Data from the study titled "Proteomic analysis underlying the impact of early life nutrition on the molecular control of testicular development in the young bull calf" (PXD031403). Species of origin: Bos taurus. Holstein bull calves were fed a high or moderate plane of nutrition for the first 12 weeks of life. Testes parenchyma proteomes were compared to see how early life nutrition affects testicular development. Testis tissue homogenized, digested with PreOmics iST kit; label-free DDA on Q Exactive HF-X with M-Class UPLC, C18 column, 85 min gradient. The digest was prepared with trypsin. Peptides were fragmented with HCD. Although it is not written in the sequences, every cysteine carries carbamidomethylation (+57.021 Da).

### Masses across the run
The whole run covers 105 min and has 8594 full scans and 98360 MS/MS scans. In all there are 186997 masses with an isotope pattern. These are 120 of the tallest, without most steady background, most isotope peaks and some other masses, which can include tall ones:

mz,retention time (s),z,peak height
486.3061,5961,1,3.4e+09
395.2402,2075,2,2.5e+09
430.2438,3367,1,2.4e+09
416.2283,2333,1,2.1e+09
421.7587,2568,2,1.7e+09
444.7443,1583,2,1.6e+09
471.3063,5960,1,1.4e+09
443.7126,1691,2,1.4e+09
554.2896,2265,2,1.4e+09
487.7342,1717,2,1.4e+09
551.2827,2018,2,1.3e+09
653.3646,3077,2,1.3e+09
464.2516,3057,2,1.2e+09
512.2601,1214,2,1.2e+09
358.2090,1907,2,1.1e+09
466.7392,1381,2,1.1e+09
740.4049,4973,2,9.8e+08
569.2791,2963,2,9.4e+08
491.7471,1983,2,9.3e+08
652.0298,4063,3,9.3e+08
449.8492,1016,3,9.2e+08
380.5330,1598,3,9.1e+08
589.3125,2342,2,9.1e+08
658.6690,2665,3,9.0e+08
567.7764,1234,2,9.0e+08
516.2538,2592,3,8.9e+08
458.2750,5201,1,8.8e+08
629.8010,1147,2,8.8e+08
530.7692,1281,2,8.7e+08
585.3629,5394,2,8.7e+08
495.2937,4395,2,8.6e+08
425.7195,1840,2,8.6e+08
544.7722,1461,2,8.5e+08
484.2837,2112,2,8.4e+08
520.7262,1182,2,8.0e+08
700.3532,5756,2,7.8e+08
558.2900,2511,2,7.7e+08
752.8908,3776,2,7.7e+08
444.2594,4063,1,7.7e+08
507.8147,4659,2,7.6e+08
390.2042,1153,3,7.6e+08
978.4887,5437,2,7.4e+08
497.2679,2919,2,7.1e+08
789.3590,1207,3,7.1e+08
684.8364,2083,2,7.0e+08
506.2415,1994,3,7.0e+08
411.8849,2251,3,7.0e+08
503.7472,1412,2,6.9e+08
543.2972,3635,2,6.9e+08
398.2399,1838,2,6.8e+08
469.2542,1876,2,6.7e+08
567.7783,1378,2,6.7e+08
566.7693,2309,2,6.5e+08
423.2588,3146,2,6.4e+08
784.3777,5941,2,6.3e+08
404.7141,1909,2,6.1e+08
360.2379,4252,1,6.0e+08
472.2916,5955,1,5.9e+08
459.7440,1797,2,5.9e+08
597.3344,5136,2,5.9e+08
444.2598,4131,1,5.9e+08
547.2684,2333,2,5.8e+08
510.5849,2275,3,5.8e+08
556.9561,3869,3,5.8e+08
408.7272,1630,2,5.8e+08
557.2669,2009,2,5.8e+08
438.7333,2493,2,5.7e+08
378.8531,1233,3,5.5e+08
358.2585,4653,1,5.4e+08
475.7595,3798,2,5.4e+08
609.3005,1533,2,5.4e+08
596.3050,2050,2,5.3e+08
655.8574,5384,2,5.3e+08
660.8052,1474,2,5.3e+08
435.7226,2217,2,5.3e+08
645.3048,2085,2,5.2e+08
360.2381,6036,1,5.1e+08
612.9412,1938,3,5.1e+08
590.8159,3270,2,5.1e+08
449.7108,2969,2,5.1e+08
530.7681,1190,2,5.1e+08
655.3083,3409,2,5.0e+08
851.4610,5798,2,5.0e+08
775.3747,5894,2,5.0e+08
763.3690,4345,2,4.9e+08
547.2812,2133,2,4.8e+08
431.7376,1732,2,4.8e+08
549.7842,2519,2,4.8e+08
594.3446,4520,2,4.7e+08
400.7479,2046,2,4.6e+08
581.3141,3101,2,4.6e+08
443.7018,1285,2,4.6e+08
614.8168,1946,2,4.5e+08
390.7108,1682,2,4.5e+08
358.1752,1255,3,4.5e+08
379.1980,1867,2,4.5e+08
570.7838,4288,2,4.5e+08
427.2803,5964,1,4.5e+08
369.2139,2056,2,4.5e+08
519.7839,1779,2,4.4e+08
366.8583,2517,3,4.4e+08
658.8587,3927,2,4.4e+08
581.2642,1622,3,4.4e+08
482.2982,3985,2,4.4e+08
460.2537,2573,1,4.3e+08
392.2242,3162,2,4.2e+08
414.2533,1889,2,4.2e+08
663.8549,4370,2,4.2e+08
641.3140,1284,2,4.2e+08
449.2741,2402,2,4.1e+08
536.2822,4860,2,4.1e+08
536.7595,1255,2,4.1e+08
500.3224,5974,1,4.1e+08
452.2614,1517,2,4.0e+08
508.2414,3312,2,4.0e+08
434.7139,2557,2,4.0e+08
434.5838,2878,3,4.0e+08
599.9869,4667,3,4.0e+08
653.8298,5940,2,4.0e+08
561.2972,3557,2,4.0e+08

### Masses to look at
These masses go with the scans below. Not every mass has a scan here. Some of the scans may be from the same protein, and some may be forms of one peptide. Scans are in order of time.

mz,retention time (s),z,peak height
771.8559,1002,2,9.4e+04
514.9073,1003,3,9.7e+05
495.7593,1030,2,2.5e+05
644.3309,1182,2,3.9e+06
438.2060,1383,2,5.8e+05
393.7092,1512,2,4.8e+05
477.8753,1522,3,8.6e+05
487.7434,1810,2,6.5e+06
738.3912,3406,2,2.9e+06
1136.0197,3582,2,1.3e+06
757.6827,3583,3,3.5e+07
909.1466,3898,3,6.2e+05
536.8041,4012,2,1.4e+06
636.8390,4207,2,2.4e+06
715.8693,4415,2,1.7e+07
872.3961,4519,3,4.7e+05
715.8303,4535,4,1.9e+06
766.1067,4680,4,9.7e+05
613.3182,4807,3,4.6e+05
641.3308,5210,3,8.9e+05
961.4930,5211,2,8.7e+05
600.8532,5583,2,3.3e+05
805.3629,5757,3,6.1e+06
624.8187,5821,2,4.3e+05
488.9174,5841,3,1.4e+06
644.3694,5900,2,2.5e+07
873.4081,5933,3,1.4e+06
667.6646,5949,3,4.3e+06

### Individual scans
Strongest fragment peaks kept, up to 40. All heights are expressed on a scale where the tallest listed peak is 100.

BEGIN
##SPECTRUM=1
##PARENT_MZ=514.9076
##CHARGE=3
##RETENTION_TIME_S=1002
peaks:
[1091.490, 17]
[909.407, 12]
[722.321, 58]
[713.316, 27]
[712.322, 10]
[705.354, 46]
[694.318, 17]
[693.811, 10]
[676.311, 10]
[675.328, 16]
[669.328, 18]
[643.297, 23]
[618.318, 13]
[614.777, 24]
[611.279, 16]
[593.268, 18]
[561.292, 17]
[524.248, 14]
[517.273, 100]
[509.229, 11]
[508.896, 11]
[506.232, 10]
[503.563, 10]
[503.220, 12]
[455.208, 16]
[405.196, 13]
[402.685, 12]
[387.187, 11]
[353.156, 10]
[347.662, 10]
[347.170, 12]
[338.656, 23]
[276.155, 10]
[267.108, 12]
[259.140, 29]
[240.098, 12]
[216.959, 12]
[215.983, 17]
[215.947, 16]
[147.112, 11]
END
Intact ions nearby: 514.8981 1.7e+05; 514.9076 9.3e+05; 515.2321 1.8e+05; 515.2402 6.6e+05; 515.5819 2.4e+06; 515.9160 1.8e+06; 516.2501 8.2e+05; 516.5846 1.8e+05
Hits:
#1 VGSAHSEAENGVEEK: 99%
Annotated peaks:
147.11	y1+
276.16	y2+
353.16	internal GSAH
387.19	y3-H2O+
402.69	y7++
405.20	y3+
508.90	parent-H2O+++
509.23	parent-NH3+++
561.29	y5+
614.78	y11++
675.33	y6+
693.81	y13++
694.32	y13++ isotope
713.32	y14-H2O++
722.32	y14++
1091.49	y10+
Probably co-isolated: HEVSASTQSTPASSR, 3+, precursor 515.58. Ions: b2+ 267.11, y5+ 517.27, b5+ 524.25, b6+ 611.28, y6+ 618.32, y7+ 705.35, b7+ 712.32

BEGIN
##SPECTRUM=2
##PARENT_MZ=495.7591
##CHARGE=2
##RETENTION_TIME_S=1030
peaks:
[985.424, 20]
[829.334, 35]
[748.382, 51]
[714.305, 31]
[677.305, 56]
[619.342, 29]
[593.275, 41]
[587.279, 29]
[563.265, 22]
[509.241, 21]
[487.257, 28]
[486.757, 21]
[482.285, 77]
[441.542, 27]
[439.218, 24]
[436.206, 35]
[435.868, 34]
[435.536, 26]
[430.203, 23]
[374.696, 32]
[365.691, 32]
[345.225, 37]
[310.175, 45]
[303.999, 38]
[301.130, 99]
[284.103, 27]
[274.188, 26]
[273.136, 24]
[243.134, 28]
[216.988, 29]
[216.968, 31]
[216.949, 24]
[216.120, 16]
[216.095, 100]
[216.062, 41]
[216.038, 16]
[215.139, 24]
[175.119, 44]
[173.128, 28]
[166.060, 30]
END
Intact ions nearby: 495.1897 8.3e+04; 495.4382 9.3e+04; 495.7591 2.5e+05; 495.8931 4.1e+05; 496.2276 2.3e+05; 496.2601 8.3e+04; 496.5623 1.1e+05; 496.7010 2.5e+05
Hits:
#1 LEEHHGIR: 99%
Annotated peaks:
175.12	y1+
215.14	a2+
243.13	b2+
310.18	y5++
345.23	y3+
365.69	y6-H2O++
374.70	y6++
439.22	y7++
482.29	y4+
486.76	parent-H2O++
509.24	b4+
619.34	y5+
748.38	y6+

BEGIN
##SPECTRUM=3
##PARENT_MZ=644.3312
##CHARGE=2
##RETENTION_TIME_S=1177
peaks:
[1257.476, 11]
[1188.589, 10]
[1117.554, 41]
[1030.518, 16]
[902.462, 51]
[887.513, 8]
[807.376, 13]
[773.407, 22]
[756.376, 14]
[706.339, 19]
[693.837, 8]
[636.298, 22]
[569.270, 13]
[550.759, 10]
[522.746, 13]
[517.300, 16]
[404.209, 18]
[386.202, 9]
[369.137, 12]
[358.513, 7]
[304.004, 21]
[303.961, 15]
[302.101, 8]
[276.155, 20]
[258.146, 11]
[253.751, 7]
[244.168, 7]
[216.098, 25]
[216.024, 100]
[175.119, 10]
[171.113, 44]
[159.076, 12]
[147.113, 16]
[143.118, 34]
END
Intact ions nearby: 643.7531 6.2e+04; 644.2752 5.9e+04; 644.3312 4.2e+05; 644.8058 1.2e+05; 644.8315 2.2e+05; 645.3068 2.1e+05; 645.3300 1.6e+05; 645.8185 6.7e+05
Hits:
#1 VASQEQQLQEK: 99%
Annotated peaks:
143.12	a2+
147.11	y1+
159.08	internal AS
171.11	b2+
216.10	internal SQ
258.15	b3+
276.16	y2+
386.20	b4+
404.21	y3+
517.30	y4+
550.76	y9-NH3++
756.38	y6-NH3+
773.41	y6+
902.46	y7+
1030.52	y8+
1117.55	y9+
1188.59	y10+

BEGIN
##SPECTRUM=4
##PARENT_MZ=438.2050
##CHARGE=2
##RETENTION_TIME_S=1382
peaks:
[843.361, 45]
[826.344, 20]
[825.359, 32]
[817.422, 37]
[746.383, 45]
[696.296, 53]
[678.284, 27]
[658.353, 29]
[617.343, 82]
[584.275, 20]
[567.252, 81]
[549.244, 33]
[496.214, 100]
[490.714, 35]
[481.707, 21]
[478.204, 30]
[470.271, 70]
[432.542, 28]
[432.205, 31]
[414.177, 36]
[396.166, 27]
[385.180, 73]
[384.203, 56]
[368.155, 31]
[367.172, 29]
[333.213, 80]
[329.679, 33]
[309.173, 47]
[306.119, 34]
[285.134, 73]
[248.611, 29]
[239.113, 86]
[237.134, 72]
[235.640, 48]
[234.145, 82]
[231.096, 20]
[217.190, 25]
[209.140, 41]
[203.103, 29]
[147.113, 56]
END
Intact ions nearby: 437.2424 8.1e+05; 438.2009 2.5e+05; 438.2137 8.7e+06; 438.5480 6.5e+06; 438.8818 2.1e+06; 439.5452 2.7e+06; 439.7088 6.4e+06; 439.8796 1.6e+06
Hits:
#1 CGPESLGR: 60%
Annotated peaks:
329.68	y6++
658.35	y6+
Probably co-isolated: HTEQAEFHVSK, 3+, precursor 438.21. Ions: y1+ 147.11, y2+ 234.15, b2+ 239.11, y3+ 333.21, b3+ 368.16, y4+ 470.27, b4+ 496.21, b5+ 567.25, y5+ 617.34, b6+ 696.30, y6+ 746.38, y7+ 817.42, b7+ 843.36

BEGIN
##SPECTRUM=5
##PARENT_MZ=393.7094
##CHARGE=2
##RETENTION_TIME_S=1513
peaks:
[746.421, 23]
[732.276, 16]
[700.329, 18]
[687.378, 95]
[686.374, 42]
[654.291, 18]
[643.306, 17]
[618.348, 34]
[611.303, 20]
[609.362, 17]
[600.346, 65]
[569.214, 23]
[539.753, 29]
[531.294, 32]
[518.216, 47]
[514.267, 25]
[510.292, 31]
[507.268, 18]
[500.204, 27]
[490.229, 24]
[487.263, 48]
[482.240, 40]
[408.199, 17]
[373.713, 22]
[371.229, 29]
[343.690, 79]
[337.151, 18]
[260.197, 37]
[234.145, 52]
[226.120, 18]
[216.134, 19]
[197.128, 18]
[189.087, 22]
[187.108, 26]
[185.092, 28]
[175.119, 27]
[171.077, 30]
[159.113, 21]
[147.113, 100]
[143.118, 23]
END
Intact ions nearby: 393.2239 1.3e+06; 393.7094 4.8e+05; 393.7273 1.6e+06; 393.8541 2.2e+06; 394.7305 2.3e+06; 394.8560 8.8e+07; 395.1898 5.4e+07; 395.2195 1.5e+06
Hits:
#1 [Acetyl]-AAAGAVER: 35%
Annotated peaks:
175.12	y1+
185.09	b2+
514.27	y5-NH3+
531.29	y5+

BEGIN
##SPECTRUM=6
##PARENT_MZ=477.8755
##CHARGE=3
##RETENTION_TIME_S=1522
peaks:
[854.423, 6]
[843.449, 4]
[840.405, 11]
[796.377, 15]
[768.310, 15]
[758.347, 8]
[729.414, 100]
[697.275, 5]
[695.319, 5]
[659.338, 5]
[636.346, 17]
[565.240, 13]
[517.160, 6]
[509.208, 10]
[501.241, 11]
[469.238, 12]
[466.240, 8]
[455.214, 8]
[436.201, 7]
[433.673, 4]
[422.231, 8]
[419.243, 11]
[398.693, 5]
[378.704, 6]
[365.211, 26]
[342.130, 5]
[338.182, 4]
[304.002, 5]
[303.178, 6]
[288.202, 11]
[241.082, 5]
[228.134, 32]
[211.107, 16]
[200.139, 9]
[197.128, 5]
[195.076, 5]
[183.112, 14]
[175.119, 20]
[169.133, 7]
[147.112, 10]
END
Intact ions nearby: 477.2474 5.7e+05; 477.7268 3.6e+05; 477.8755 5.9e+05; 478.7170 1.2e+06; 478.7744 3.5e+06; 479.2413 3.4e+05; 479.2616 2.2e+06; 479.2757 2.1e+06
Hits:
#1 CGHGLDGAVDM[Oxidation]GAR: 90%
Annotated peaks:
175.12	y1+
303.18	y3+
501.24	y5-CH4SO+
565.24	y5+
697.28	b7+
768.31	b8+

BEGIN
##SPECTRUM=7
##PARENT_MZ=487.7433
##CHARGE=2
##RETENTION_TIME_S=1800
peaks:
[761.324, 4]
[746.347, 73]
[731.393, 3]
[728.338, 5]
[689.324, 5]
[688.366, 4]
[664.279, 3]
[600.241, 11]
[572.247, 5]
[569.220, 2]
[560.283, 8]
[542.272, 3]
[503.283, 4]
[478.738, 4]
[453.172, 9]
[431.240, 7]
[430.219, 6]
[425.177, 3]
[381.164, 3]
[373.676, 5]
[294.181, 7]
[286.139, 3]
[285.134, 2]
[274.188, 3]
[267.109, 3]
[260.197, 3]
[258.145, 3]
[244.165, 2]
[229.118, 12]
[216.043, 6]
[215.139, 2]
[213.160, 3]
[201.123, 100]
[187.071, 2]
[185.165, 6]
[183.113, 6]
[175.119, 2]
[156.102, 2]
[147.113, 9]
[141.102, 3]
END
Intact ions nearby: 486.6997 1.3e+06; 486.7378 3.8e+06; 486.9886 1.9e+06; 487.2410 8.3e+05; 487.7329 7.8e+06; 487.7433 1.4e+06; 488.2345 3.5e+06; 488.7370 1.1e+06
Hits:
#1 QDDLDLQK: 90%
Annotated peaks:
147.11	y1+
258.15	y2-NH3+
478.74	parent-H2O++
503.28	y4+
569.22	b5-H2O+
731.39	y6+
Probably co-isolated: DLGEEHFK, 2+, precursor 487.73. Ions: b2+ 229.12, b3+ 286.14, y2+ 294.18, y3+ 431.24, y4+ 560.28, y5+ 689.32, y6+ 746.35

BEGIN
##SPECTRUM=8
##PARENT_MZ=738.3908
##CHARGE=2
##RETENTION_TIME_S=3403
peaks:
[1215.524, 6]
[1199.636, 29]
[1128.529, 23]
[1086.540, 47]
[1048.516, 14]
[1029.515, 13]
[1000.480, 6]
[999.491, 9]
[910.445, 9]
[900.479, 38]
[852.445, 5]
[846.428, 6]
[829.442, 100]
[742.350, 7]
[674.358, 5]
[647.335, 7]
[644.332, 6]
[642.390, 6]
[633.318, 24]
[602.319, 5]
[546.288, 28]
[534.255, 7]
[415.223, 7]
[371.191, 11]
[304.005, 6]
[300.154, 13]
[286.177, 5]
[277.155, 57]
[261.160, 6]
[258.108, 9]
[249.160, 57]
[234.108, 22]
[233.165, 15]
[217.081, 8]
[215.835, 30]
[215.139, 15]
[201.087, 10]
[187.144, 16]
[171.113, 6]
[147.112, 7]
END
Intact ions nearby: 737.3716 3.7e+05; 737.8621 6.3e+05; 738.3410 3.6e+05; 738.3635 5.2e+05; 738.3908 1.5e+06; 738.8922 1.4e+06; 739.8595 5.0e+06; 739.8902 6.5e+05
Hits:
#1 YLLGEAPVSPSSQK: 99%
Annotated peaks:
147.11	y1+
171.11	internal LG
201.09	internal EA
249.16	a2+
258.11	internal GEA
277.16	b2+
300.15	internal LGE
371.19	internal LGEA
415.22	y8++
546.29	y5+
633.32	y6+
647.34	b6+
829.44	y8+
900.48	y9+
1029.52	y10+
1086.54	y11+
1199.64	y12+

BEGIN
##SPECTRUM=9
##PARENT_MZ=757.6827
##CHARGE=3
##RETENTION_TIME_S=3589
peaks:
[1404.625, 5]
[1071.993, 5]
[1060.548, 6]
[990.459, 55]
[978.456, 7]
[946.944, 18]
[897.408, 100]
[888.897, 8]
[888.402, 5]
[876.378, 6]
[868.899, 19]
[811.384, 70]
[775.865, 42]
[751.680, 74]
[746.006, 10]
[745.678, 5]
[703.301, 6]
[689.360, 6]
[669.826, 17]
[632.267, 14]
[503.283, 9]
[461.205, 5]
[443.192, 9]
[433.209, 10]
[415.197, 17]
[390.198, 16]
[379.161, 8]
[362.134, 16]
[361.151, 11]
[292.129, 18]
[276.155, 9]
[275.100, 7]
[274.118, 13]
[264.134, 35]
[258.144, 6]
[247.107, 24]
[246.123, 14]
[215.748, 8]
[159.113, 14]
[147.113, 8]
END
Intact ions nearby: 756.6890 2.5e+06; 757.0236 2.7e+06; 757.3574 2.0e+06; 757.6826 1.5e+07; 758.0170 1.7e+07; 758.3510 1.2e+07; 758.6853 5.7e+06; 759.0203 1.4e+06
Hits:
#1 QYSVGDAPDYDRSQWLNEK: 99%
Annotated peaks:
147.11	y1+
258.14	y2-H2O+
264.13	a2+
274.12	b2-H2O+
275.10	b2-NH3+
276.16	y2+
292.13	b2+
361.15	b3-H2O+
362.13	b3-NH3+
379.16	b3+
390.20	y3+
461.21	b4-NH3+
503.28	y4+
632.27	b6-H2O+
669.83	y10++
689.36	y5+
703.30	b7-H2O+
751.68	parent-H2O+++
775.87	y12++
811.38	y13++
868.90	y14++
888.40	y15-H2O++
888.90	y15-NH3++
897.41	y15++
946.94	y16++
990.46	y17++
1060.55	y8+
1071.99	y18++

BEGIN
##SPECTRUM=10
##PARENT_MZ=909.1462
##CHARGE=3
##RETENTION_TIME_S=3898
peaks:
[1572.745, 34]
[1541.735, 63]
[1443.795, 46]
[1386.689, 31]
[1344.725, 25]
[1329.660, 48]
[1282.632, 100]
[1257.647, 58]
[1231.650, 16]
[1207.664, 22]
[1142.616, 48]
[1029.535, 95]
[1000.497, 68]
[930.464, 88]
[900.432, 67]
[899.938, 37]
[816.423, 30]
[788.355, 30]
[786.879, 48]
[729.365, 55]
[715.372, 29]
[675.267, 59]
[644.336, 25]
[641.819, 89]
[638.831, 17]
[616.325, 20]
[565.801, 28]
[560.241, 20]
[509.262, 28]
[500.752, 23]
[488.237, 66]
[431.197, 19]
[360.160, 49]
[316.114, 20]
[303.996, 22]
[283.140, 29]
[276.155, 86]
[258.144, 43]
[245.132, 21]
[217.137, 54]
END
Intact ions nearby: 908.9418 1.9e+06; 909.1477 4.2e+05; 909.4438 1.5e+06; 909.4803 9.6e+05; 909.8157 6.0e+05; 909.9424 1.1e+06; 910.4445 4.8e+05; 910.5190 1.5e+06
Hits:
#1 ITPVVQQHQEALVPGQPQLNVCNR: 60%
Annotated peaks:
283.14	internal PGQ
500.75	y8++
616.33	b11++
641.82	y11++
1000.50	y8+
1231.65	b11+
1282.63	y11+
1344.73	b12+
1443.80	b13+

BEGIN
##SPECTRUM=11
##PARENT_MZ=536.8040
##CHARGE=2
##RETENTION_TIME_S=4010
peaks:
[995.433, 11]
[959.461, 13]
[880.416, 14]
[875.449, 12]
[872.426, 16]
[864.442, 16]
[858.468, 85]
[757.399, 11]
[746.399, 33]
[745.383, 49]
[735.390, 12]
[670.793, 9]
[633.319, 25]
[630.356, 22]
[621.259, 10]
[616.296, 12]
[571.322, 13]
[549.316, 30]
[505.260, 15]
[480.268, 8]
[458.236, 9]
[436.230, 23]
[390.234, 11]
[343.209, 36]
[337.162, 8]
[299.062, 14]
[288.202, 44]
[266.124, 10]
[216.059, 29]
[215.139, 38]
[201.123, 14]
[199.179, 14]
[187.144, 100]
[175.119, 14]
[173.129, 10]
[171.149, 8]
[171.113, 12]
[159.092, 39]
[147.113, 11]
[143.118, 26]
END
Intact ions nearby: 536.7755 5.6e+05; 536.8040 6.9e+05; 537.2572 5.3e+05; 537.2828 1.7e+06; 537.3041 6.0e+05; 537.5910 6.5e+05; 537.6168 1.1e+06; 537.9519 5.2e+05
Hits:
#1 TLLDQVDIR: 99%
Annotated peaks:
175.12	y1+
187.14	a2+
215.14	b2+
288.20	y2+
630.36	y5+
745.38	y6+
858.47	y7+
Probably co-isolated: HQAVLWEIQDATAK, 3+, precursor 537.28. Ions: y1+ 147.11, b2+ 266.12, b3+ 337.16, y4+ 390.23, b4+ 436.23, y5+ 505.26, b5+ 549.32, y6+ 633.32, b6+ 735.39, y7+ 746.40, y8+ 875.45

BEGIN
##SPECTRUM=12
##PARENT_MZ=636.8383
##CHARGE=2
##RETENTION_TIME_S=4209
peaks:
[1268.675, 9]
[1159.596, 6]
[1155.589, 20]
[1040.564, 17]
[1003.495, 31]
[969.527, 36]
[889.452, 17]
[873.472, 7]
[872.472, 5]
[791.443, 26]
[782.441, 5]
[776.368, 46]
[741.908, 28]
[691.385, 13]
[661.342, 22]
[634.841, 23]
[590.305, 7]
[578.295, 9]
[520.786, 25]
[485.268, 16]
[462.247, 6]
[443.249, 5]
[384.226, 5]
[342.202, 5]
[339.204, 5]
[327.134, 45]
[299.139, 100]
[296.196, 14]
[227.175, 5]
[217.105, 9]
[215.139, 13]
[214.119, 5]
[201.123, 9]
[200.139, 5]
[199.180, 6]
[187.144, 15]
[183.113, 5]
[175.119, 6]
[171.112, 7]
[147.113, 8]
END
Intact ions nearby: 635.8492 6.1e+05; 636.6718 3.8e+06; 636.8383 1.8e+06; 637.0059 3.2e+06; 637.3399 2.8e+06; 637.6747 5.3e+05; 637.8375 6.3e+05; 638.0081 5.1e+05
Hits:
#1 LGVNLDAQTWR: 99%
Annotated peaks:
171.11	b2+
175.12	y1+
384.23	b4+
462.25	y3+
590.31	y4+
661.34	y5+
776.37	y6+
889.45	y7+
1003.50	y8+
1159.60	y10+
Probably co-isolated: YYVTIIDAPGHRDFIK, 3+, precursor 636.67. Ions: y1+ 147.11, b2+ 327.13, y7+ 872.47, y8+ 969.53, y9+ 1040.56, y10+ 1155.59, y11+ 1268.68

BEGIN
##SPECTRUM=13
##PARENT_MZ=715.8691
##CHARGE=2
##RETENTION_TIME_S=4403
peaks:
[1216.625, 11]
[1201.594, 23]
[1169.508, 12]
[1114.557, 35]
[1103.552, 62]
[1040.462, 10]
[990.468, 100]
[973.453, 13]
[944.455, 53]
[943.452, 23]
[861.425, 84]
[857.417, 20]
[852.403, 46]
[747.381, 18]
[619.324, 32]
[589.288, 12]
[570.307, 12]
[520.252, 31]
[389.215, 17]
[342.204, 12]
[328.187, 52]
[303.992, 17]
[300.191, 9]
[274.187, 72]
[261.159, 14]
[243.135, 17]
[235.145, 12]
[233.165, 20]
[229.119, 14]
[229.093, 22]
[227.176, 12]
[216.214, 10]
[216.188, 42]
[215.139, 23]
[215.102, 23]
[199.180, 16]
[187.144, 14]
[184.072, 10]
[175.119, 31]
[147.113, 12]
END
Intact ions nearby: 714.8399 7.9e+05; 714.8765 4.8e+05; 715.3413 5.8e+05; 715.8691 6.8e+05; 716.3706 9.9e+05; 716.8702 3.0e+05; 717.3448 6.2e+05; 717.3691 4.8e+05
Hits:
#1 VDILENQVMDVR: 65%
#2 VDLLENQVMDVR: 35%
Leucine and isoleucine cannot be told apart here.
Annotated peaks, taking the likeliest candidate:
175.12	y1+
199.18	internal IL-CO
215.10	b2+
215.14	internal LE-CO
227.18	internal IL
229.12	internal DI
243.14	internal LE
274.19	y2+
300.19	a3+
328.19	b3+
342.20	internal DIL
389.22	y3+
520.25	y4+
619.32	y5+
747.38	y6+
861.43	y7+
990.47	y8+
1103.55	y9+
1216.63	y10+

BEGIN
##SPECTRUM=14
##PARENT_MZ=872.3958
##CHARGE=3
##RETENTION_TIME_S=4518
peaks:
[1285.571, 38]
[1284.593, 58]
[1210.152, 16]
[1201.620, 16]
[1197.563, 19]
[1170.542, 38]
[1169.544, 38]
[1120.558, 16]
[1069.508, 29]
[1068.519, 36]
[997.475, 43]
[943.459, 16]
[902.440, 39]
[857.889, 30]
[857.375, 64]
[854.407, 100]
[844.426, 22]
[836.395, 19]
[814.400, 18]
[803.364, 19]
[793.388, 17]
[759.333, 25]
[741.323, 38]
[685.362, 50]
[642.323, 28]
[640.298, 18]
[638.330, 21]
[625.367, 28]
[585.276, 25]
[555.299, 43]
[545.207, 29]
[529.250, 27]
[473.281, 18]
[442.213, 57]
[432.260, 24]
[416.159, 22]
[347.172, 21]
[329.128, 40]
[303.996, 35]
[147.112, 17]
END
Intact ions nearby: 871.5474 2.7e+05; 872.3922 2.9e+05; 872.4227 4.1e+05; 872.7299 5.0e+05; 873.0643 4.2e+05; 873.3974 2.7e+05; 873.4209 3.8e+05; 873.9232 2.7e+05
Hits:
#1 YPDQWIVPGGGM[Oxidation]EPEEEPDGAAVR: 90%
Annotated peaks:
416.16	internal PGGGM[Oxidation]
473.28	y5+
585.28	y11++
685.36	y7+
803.36	b6+
814.40	y8+
857.38	y17++
902.44	b7+
943.46	y9+
1169.54	y11+
1170.54	b11+
Probably co-isolated: AAFGLSEAGFNTACVTK, 2+, precursor 872.43. Ions: y1+ 147.11, b4+ 347.17, y7+ 793.39, y9+ 997.48, y10+ 1068.52, y11+ 1197.56, y12+ 1284.59

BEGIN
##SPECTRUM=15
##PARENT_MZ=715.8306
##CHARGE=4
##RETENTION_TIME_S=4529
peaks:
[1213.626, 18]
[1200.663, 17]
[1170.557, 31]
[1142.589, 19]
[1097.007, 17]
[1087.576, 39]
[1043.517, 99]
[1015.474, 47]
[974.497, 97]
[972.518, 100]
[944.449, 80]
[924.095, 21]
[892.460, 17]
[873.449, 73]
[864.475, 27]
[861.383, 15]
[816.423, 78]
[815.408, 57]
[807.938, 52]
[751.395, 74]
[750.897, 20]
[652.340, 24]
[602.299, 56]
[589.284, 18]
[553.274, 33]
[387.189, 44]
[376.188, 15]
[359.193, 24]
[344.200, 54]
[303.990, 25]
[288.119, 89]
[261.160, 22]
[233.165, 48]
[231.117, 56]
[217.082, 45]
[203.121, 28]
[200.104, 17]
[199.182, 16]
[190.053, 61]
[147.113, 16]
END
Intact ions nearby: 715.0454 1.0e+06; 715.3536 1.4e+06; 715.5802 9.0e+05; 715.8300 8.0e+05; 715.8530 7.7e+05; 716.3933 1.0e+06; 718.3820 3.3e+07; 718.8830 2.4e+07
Hits: unknown
Several fragments fit a peptide of similar m/z: SEAVVEYVFSGSR, 2+, precursor 715.35. Ions: b2+ 217.08, b3+ 288.12, b4+ 387.19, y5+ 553.27, y6+ 652.34, y7+ 815.41, y8+ 944.45, y9+ 1043.52, y10+ 1142.59, y11+ 1213.63

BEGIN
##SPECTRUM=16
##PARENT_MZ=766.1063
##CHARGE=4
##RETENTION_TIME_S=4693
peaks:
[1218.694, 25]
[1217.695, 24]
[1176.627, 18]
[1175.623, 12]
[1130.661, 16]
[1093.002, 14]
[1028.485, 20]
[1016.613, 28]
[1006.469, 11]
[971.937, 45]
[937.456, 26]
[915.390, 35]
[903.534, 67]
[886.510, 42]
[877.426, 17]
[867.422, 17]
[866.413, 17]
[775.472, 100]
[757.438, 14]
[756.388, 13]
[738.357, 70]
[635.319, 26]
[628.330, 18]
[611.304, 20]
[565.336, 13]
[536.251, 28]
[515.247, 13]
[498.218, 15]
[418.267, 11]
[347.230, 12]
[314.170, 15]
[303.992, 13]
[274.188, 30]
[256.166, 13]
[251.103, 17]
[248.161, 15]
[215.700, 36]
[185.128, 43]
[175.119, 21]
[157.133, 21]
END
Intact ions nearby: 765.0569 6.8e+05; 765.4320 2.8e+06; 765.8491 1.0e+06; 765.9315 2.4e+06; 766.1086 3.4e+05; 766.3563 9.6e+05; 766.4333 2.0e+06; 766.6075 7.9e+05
Hits:
#1 HNLCGETEEEM[Oxidation]IRVDILENQVM[Oxidation]DVR: 90%
Annotated peaks:
175.12	y1+
274.19	y2+
536.25	y4+
635.32	y5+
877.43	y7+
915.39	b15++
971.94	b16++
1006.47	y8+
1028.49	b17++
1093.00	b18++

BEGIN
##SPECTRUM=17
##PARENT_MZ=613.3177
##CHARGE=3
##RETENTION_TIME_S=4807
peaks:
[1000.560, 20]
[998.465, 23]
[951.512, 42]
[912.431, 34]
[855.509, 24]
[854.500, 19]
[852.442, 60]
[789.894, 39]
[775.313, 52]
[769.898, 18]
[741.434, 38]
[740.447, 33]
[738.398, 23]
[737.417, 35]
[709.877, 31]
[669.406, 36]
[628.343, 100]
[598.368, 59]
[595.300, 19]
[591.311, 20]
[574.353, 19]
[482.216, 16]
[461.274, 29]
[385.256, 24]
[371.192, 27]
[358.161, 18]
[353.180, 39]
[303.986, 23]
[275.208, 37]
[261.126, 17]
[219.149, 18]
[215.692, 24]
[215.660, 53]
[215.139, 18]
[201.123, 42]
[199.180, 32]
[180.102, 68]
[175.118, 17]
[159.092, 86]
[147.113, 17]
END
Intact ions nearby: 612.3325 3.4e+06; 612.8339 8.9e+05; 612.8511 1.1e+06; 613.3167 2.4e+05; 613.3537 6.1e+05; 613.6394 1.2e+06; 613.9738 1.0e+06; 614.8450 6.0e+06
Hits:
#1 HNVMISTEWAAPNVLR: 90%
Annotated peaks:
159.09	immonium W
175.12	y1+
482.22	b4+
595.30	b5+
598.37	y5+
669.41	y6+
740.45	y7+
912.43	b8+
Probably co-isolated: LM[Oxidation]CPQEIVDYIADKK, 3+, precursor 613.64. Ions: y1+ 147.11, b2+ 261.13, y2+ 275.21, y4+ 461.27, y5+ 574.35, y6+ 737.42, b6+ 775.31, y8+ 951.51

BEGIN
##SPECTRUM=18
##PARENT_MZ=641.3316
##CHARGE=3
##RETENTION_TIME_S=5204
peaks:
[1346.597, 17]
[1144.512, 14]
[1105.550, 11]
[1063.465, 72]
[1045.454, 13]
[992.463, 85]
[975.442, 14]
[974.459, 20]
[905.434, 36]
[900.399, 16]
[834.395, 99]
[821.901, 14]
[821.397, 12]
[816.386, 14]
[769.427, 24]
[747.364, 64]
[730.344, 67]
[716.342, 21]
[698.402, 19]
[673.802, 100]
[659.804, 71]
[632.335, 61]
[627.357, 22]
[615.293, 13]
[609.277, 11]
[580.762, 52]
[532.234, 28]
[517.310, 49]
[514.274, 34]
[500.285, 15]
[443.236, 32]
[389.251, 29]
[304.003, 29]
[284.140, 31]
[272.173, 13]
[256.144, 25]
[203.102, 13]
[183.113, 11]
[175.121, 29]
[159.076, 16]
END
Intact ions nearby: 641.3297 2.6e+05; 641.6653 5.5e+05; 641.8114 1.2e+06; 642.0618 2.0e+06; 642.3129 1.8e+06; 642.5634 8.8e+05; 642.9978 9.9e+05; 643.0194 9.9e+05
Hits:
#1 FGETVSYQQLAALAGNPR: 90%
Annotated peaks:
175.12	y1+
272.17	y2+
443.24	y4+
514.27	y5+
627.36	y6+
698.40	y7+
769.43	y8+
Probably co-isolated: TTFFHHEYPWILSASDDQTIR, 4+, precursor 641.81. Ions: b2+ 203.10, y3+ 389.25, y4+ 517.31, y5+ 632.34, y6+ 747.36, y7+ 834.40, b7+ 900.40, y8+ 905.43, y9+ 992.46, b8+ 1063.47, y10+ 1105.55, b10+ 1346.60

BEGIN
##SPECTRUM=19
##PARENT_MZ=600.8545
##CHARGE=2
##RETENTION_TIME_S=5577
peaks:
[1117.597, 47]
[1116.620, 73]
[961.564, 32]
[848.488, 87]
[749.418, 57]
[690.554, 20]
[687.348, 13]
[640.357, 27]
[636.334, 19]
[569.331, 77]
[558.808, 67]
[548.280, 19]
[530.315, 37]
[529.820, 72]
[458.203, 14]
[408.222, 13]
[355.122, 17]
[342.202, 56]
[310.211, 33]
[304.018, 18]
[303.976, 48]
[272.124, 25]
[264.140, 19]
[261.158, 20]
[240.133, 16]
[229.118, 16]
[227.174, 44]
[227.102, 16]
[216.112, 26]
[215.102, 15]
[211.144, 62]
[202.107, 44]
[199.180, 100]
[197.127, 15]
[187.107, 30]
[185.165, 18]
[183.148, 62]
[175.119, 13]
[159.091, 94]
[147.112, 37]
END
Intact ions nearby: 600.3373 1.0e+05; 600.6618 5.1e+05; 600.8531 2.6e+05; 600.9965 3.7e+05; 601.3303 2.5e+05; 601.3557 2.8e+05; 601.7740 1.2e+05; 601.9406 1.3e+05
Hits:
#1 AAPLVLEVFNK: 99%
Annotated peaks:
147.11	y1+
240.13	b3+
261.16	y2+
310.21	internal PLV
342.20	internal VLE
408.22	y3+
529.82	y9++
636.33	y5+
749.42	y6+
848.49	y7+
961.56	y8+

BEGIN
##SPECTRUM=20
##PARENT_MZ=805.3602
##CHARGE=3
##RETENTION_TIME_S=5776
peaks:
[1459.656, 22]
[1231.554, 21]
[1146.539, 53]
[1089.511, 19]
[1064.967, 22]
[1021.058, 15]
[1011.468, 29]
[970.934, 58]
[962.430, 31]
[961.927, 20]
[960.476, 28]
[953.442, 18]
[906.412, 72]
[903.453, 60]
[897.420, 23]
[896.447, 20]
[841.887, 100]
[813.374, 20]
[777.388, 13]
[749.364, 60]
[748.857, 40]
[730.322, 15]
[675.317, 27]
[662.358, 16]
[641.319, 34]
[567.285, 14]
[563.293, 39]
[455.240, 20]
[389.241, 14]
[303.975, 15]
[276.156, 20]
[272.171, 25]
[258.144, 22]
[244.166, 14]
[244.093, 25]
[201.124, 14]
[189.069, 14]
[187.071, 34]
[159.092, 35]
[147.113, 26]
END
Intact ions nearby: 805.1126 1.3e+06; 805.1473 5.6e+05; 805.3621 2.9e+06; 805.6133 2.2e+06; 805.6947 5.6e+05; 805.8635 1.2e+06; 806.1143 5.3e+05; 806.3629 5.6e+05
Hits:
#1 GTWEQPGGAAPMGYDFWYQPR: 90%
Annotated peaks:
159.09	immonium W
272.17	y2+
563.29	y4+
730.32	y11++
749.36	y5+
896.45	y6+
961.93	y17-H2O++
962.43	y17-NH3++
970.93	y17++
1011.47	y7+
1231.55	y9+
1459.66	y11+
Probably co-isolated: AFVHWYVGEGMEEGEFSEAREDMAALEK, 4+, precursor 805.11. Ions: y1+ 147.11, y2+ 276.16, y3+ 389.24, b4+ 455.24, b5+ 641.32, y6+ 662.36, b7+ 903.45, b8+ 960.48, b9+ 1089.51, b10+ 1146.54

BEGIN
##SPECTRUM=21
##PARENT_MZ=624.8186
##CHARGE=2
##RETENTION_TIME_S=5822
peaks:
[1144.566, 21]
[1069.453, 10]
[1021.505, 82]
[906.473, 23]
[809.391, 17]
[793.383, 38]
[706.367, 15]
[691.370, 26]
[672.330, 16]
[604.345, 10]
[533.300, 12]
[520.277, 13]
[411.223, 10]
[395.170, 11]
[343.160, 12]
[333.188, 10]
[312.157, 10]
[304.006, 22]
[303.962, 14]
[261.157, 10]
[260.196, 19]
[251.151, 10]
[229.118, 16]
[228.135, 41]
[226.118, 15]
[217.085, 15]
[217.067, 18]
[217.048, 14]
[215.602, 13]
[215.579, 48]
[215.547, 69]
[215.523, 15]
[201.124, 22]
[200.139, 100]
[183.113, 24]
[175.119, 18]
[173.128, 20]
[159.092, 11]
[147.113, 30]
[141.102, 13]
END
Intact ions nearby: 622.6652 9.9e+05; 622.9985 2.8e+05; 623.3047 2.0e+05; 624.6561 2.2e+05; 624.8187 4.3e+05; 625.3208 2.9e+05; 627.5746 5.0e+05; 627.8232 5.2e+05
Hits:
#1 NLDLSWMELK: 99%
Annotated peaks:
147.11	y1+
159.09	immonium W
173.13	internal LS-CO
183.11	internal LS-H2O
200.14	a2+
201.12	internal LS
228.14	b2+
229.12	internal LD
260.20	y2+
343.16	b3+
520.28	y4+
706.37	y5+
793.38	y6+
906.47	y7+
1021.51	y8+
Probably co-isolated: DAMTEHALEALSASLGTR, 3+, precursor 624.98. Ions: y1+ 175.12, y3+ 333.19, y5+ 533.30, y6+ 604.35, y7+ 691.37, b10+ 1069.45

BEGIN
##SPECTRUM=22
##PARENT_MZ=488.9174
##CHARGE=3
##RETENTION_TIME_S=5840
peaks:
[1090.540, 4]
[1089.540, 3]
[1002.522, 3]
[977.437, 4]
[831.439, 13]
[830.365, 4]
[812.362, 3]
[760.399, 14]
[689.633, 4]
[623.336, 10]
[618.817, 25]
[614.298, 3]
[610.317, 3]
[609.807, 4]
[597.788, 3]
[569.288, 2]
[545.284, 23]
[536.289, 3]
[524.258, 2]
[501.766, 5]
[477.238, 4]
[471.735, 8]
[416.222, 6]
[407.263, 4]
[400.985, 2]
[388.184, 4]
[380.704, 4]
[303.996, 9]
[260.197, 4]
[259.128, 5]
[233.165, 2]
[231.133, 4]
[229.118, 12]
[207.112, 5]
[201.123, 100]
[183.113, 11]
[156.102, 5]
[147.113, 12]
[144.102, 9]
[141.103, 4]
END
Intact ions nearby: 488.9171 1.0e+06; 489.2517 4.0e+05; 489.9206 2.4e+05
Hits: not identified

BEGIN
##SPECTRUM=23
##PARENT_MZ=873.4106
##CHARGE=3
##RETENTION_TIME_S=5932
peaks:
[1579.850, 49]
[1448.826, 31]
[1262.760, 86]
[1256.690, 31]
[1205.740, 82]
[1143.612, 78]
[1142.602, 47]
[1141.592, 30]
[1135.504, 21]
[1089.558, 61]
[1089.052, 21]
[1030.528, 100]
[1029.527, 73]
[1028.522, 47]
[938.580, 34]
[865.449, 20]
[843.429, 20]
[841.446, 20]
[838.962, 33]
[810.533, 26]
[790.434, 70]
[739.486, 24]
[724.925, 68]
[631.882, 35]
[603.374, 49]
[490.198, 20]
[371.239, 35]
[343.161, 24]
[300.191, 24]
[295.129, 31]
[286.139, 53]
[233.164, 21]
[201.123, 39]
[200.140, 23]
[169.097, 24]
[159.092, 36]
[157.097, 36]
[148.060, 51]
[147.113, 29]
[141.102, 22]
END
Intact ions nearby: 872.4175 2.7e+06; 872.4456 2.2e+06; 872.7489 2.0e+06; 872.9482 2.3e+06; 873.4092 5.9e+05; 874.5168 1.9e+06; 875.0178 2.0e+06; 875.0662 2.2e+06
Hits:
#1 GVEIEGPLSAETNWDIAHM[Oxidation]ISGFE: 60%
Annotated peaks:
148.06	y1+
157.10	b2+
159.09	immonium W
286.14	b3+
295.13	y2+
1135.50	y10+

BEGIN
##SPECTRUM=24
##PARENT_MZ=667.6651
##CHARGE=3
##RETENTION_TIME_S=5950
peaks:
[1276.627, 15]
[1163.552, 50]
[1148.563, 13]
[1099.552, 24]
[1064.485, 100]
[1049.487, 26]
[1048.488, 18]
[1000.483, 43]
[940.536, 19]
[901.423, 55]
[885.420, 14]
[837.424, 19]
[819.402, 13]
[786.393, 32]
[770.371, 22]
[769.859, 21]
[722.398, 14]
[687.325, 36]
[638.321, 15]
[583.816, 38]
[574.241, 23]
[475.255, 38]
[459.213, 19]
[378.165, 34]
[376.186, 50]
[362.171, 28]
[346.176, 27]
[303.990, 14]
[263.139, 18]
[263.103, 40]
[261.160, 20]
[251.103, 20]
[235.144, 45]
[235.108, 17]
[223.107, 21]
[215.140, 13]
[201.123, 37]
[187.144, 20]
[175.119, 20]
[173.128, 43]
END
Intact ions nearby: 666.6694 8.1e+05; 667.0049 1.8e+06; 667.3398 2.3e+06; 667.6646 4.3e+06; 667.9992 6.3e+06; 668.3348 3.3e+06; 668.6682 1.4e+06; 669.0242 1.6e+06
Hits:
#1 LSYVDFLVYDVLDM[Oxidation]HR: 99%
Annotated peaks:
173.13	a2+
175.12	y1+
201.12	b2+
223.11	internal SY-CO
235.11	internal DF-CO
235.14	internal YV-CO
251.10	internal SY
261.16	internal FL
263.10	internal DF
263.14	internal YV
346.18	b3-H2O+
362.17	internal VDF
376.19	internal DFL
378.17	internal YVD
459.21	y3+
475.26	internal VDFL
574.24	y4+
687.33	y5+
722.40	y6-CH4SO+
786.39	y6+
819.40	y13++
837.42	y7-CH4SO+
901.42	y7+
1000.48	y8-CH4SO+
1064.49	y8+
1099.55	y9-CH4SO+
1163.55	y9+
1276.63	y10+

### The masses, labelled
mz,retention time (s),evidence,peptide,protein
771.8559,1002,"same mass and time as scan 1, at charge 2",VGSAHSEAENGVEEK,GRAMD2B
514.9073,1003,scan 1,VGSAHSEAENGVEEK,GRAMD2B
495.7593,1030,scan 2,LEEHHGIR,TALDO1
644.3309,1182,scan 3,VASQEQQLQEK,XRCC4
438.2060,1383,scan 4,CGPESLGR (uncertain),"AKAP8, if the peptide is right"
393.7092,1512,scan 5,[Acetyl]-AAAGAVER (only a guess),"NUP160, if the peptide is right"
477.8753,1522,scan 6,CGHGLDGAVDM[Oxidation]GAR,ALDH16A1
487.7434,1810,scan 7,QDDLDLQK,TERF2IP
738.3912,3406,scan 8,YLLGEAPVSPSSQK,TERF2IP
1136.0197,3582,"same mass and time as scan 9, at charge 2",QYSVGDAPDYDRSQWLNEK,GSTM1
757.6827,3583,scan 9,QYSVGDAPDYDRSQWLNEK,GSTM1
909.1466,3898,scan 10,ITPVVQQHQEALVPGQPQLNVCNR (uncertain),"GALNS, if the peptide is right"
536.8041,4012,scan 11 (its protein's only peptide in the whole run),TLLDQVDIR,TMEM114 (rests on one peptide)
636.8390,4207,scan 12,LGVNLDAQTWR,GART
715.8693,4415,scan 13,VDILENQVMDVR (I or L uncertain),GSTM1
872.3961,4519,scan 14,YPDQWIVPGGGM[Oxidation]EPEEEPDGAAVR,NUDT4
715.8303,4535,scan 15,unlabelled,-
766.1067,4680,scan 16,HNLCGETEEEM[Oxidation]IRVDILENQVM[Oxidation]DVR,GSTM1
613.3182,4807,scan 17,HNVMISTEWAAPNVLR,SELENBP1
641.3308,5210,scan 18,FGETVSYQQLAALAGNPR,MGMT
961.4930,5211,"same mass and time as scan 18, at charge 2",FGETVSYQQLAALAGNPR,MGMT
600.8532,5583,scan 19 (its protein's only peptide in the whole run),AAPLVLEVFNK,ZNF592 (rests on one peptide)
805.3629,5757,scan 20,GTWEQPGGAAPMGYDFWYQPR,SELENBP1
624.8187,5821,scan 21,NLDLSWMELK,NUP160
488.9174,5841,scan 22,unlabelled,-
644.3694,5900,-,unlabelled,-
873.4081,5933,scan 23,GVEIEGPLSAETNWDIAHM[Oxidation]ISGFE (uncertain),"PSMB4, if the peptide is right"
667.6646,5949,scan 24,LSYVDFLVYDVLDM[Oxidation]HR,a variant or close relative of GSTM1

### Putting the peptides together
- Scans 7 and 8: 2 peptides of Telomeric repeat-binding factor 2-interacting protein 1 (TERF2IP, Q0VCT3). These scans cover residues 197-210 and 365-372 of its 399 residues.
- Scans 9, 13, 16 and 24: 4 peptides of Glutathione S-transferase Mu 1 (GSTM1, Q9N0V4) or of its close relatives.
- Scans 17 and 20: 2 peptides of Methanethiol oxidase (SELENBP1, Q2KJ32). These scans cover residues 175-211 of its 472 residues.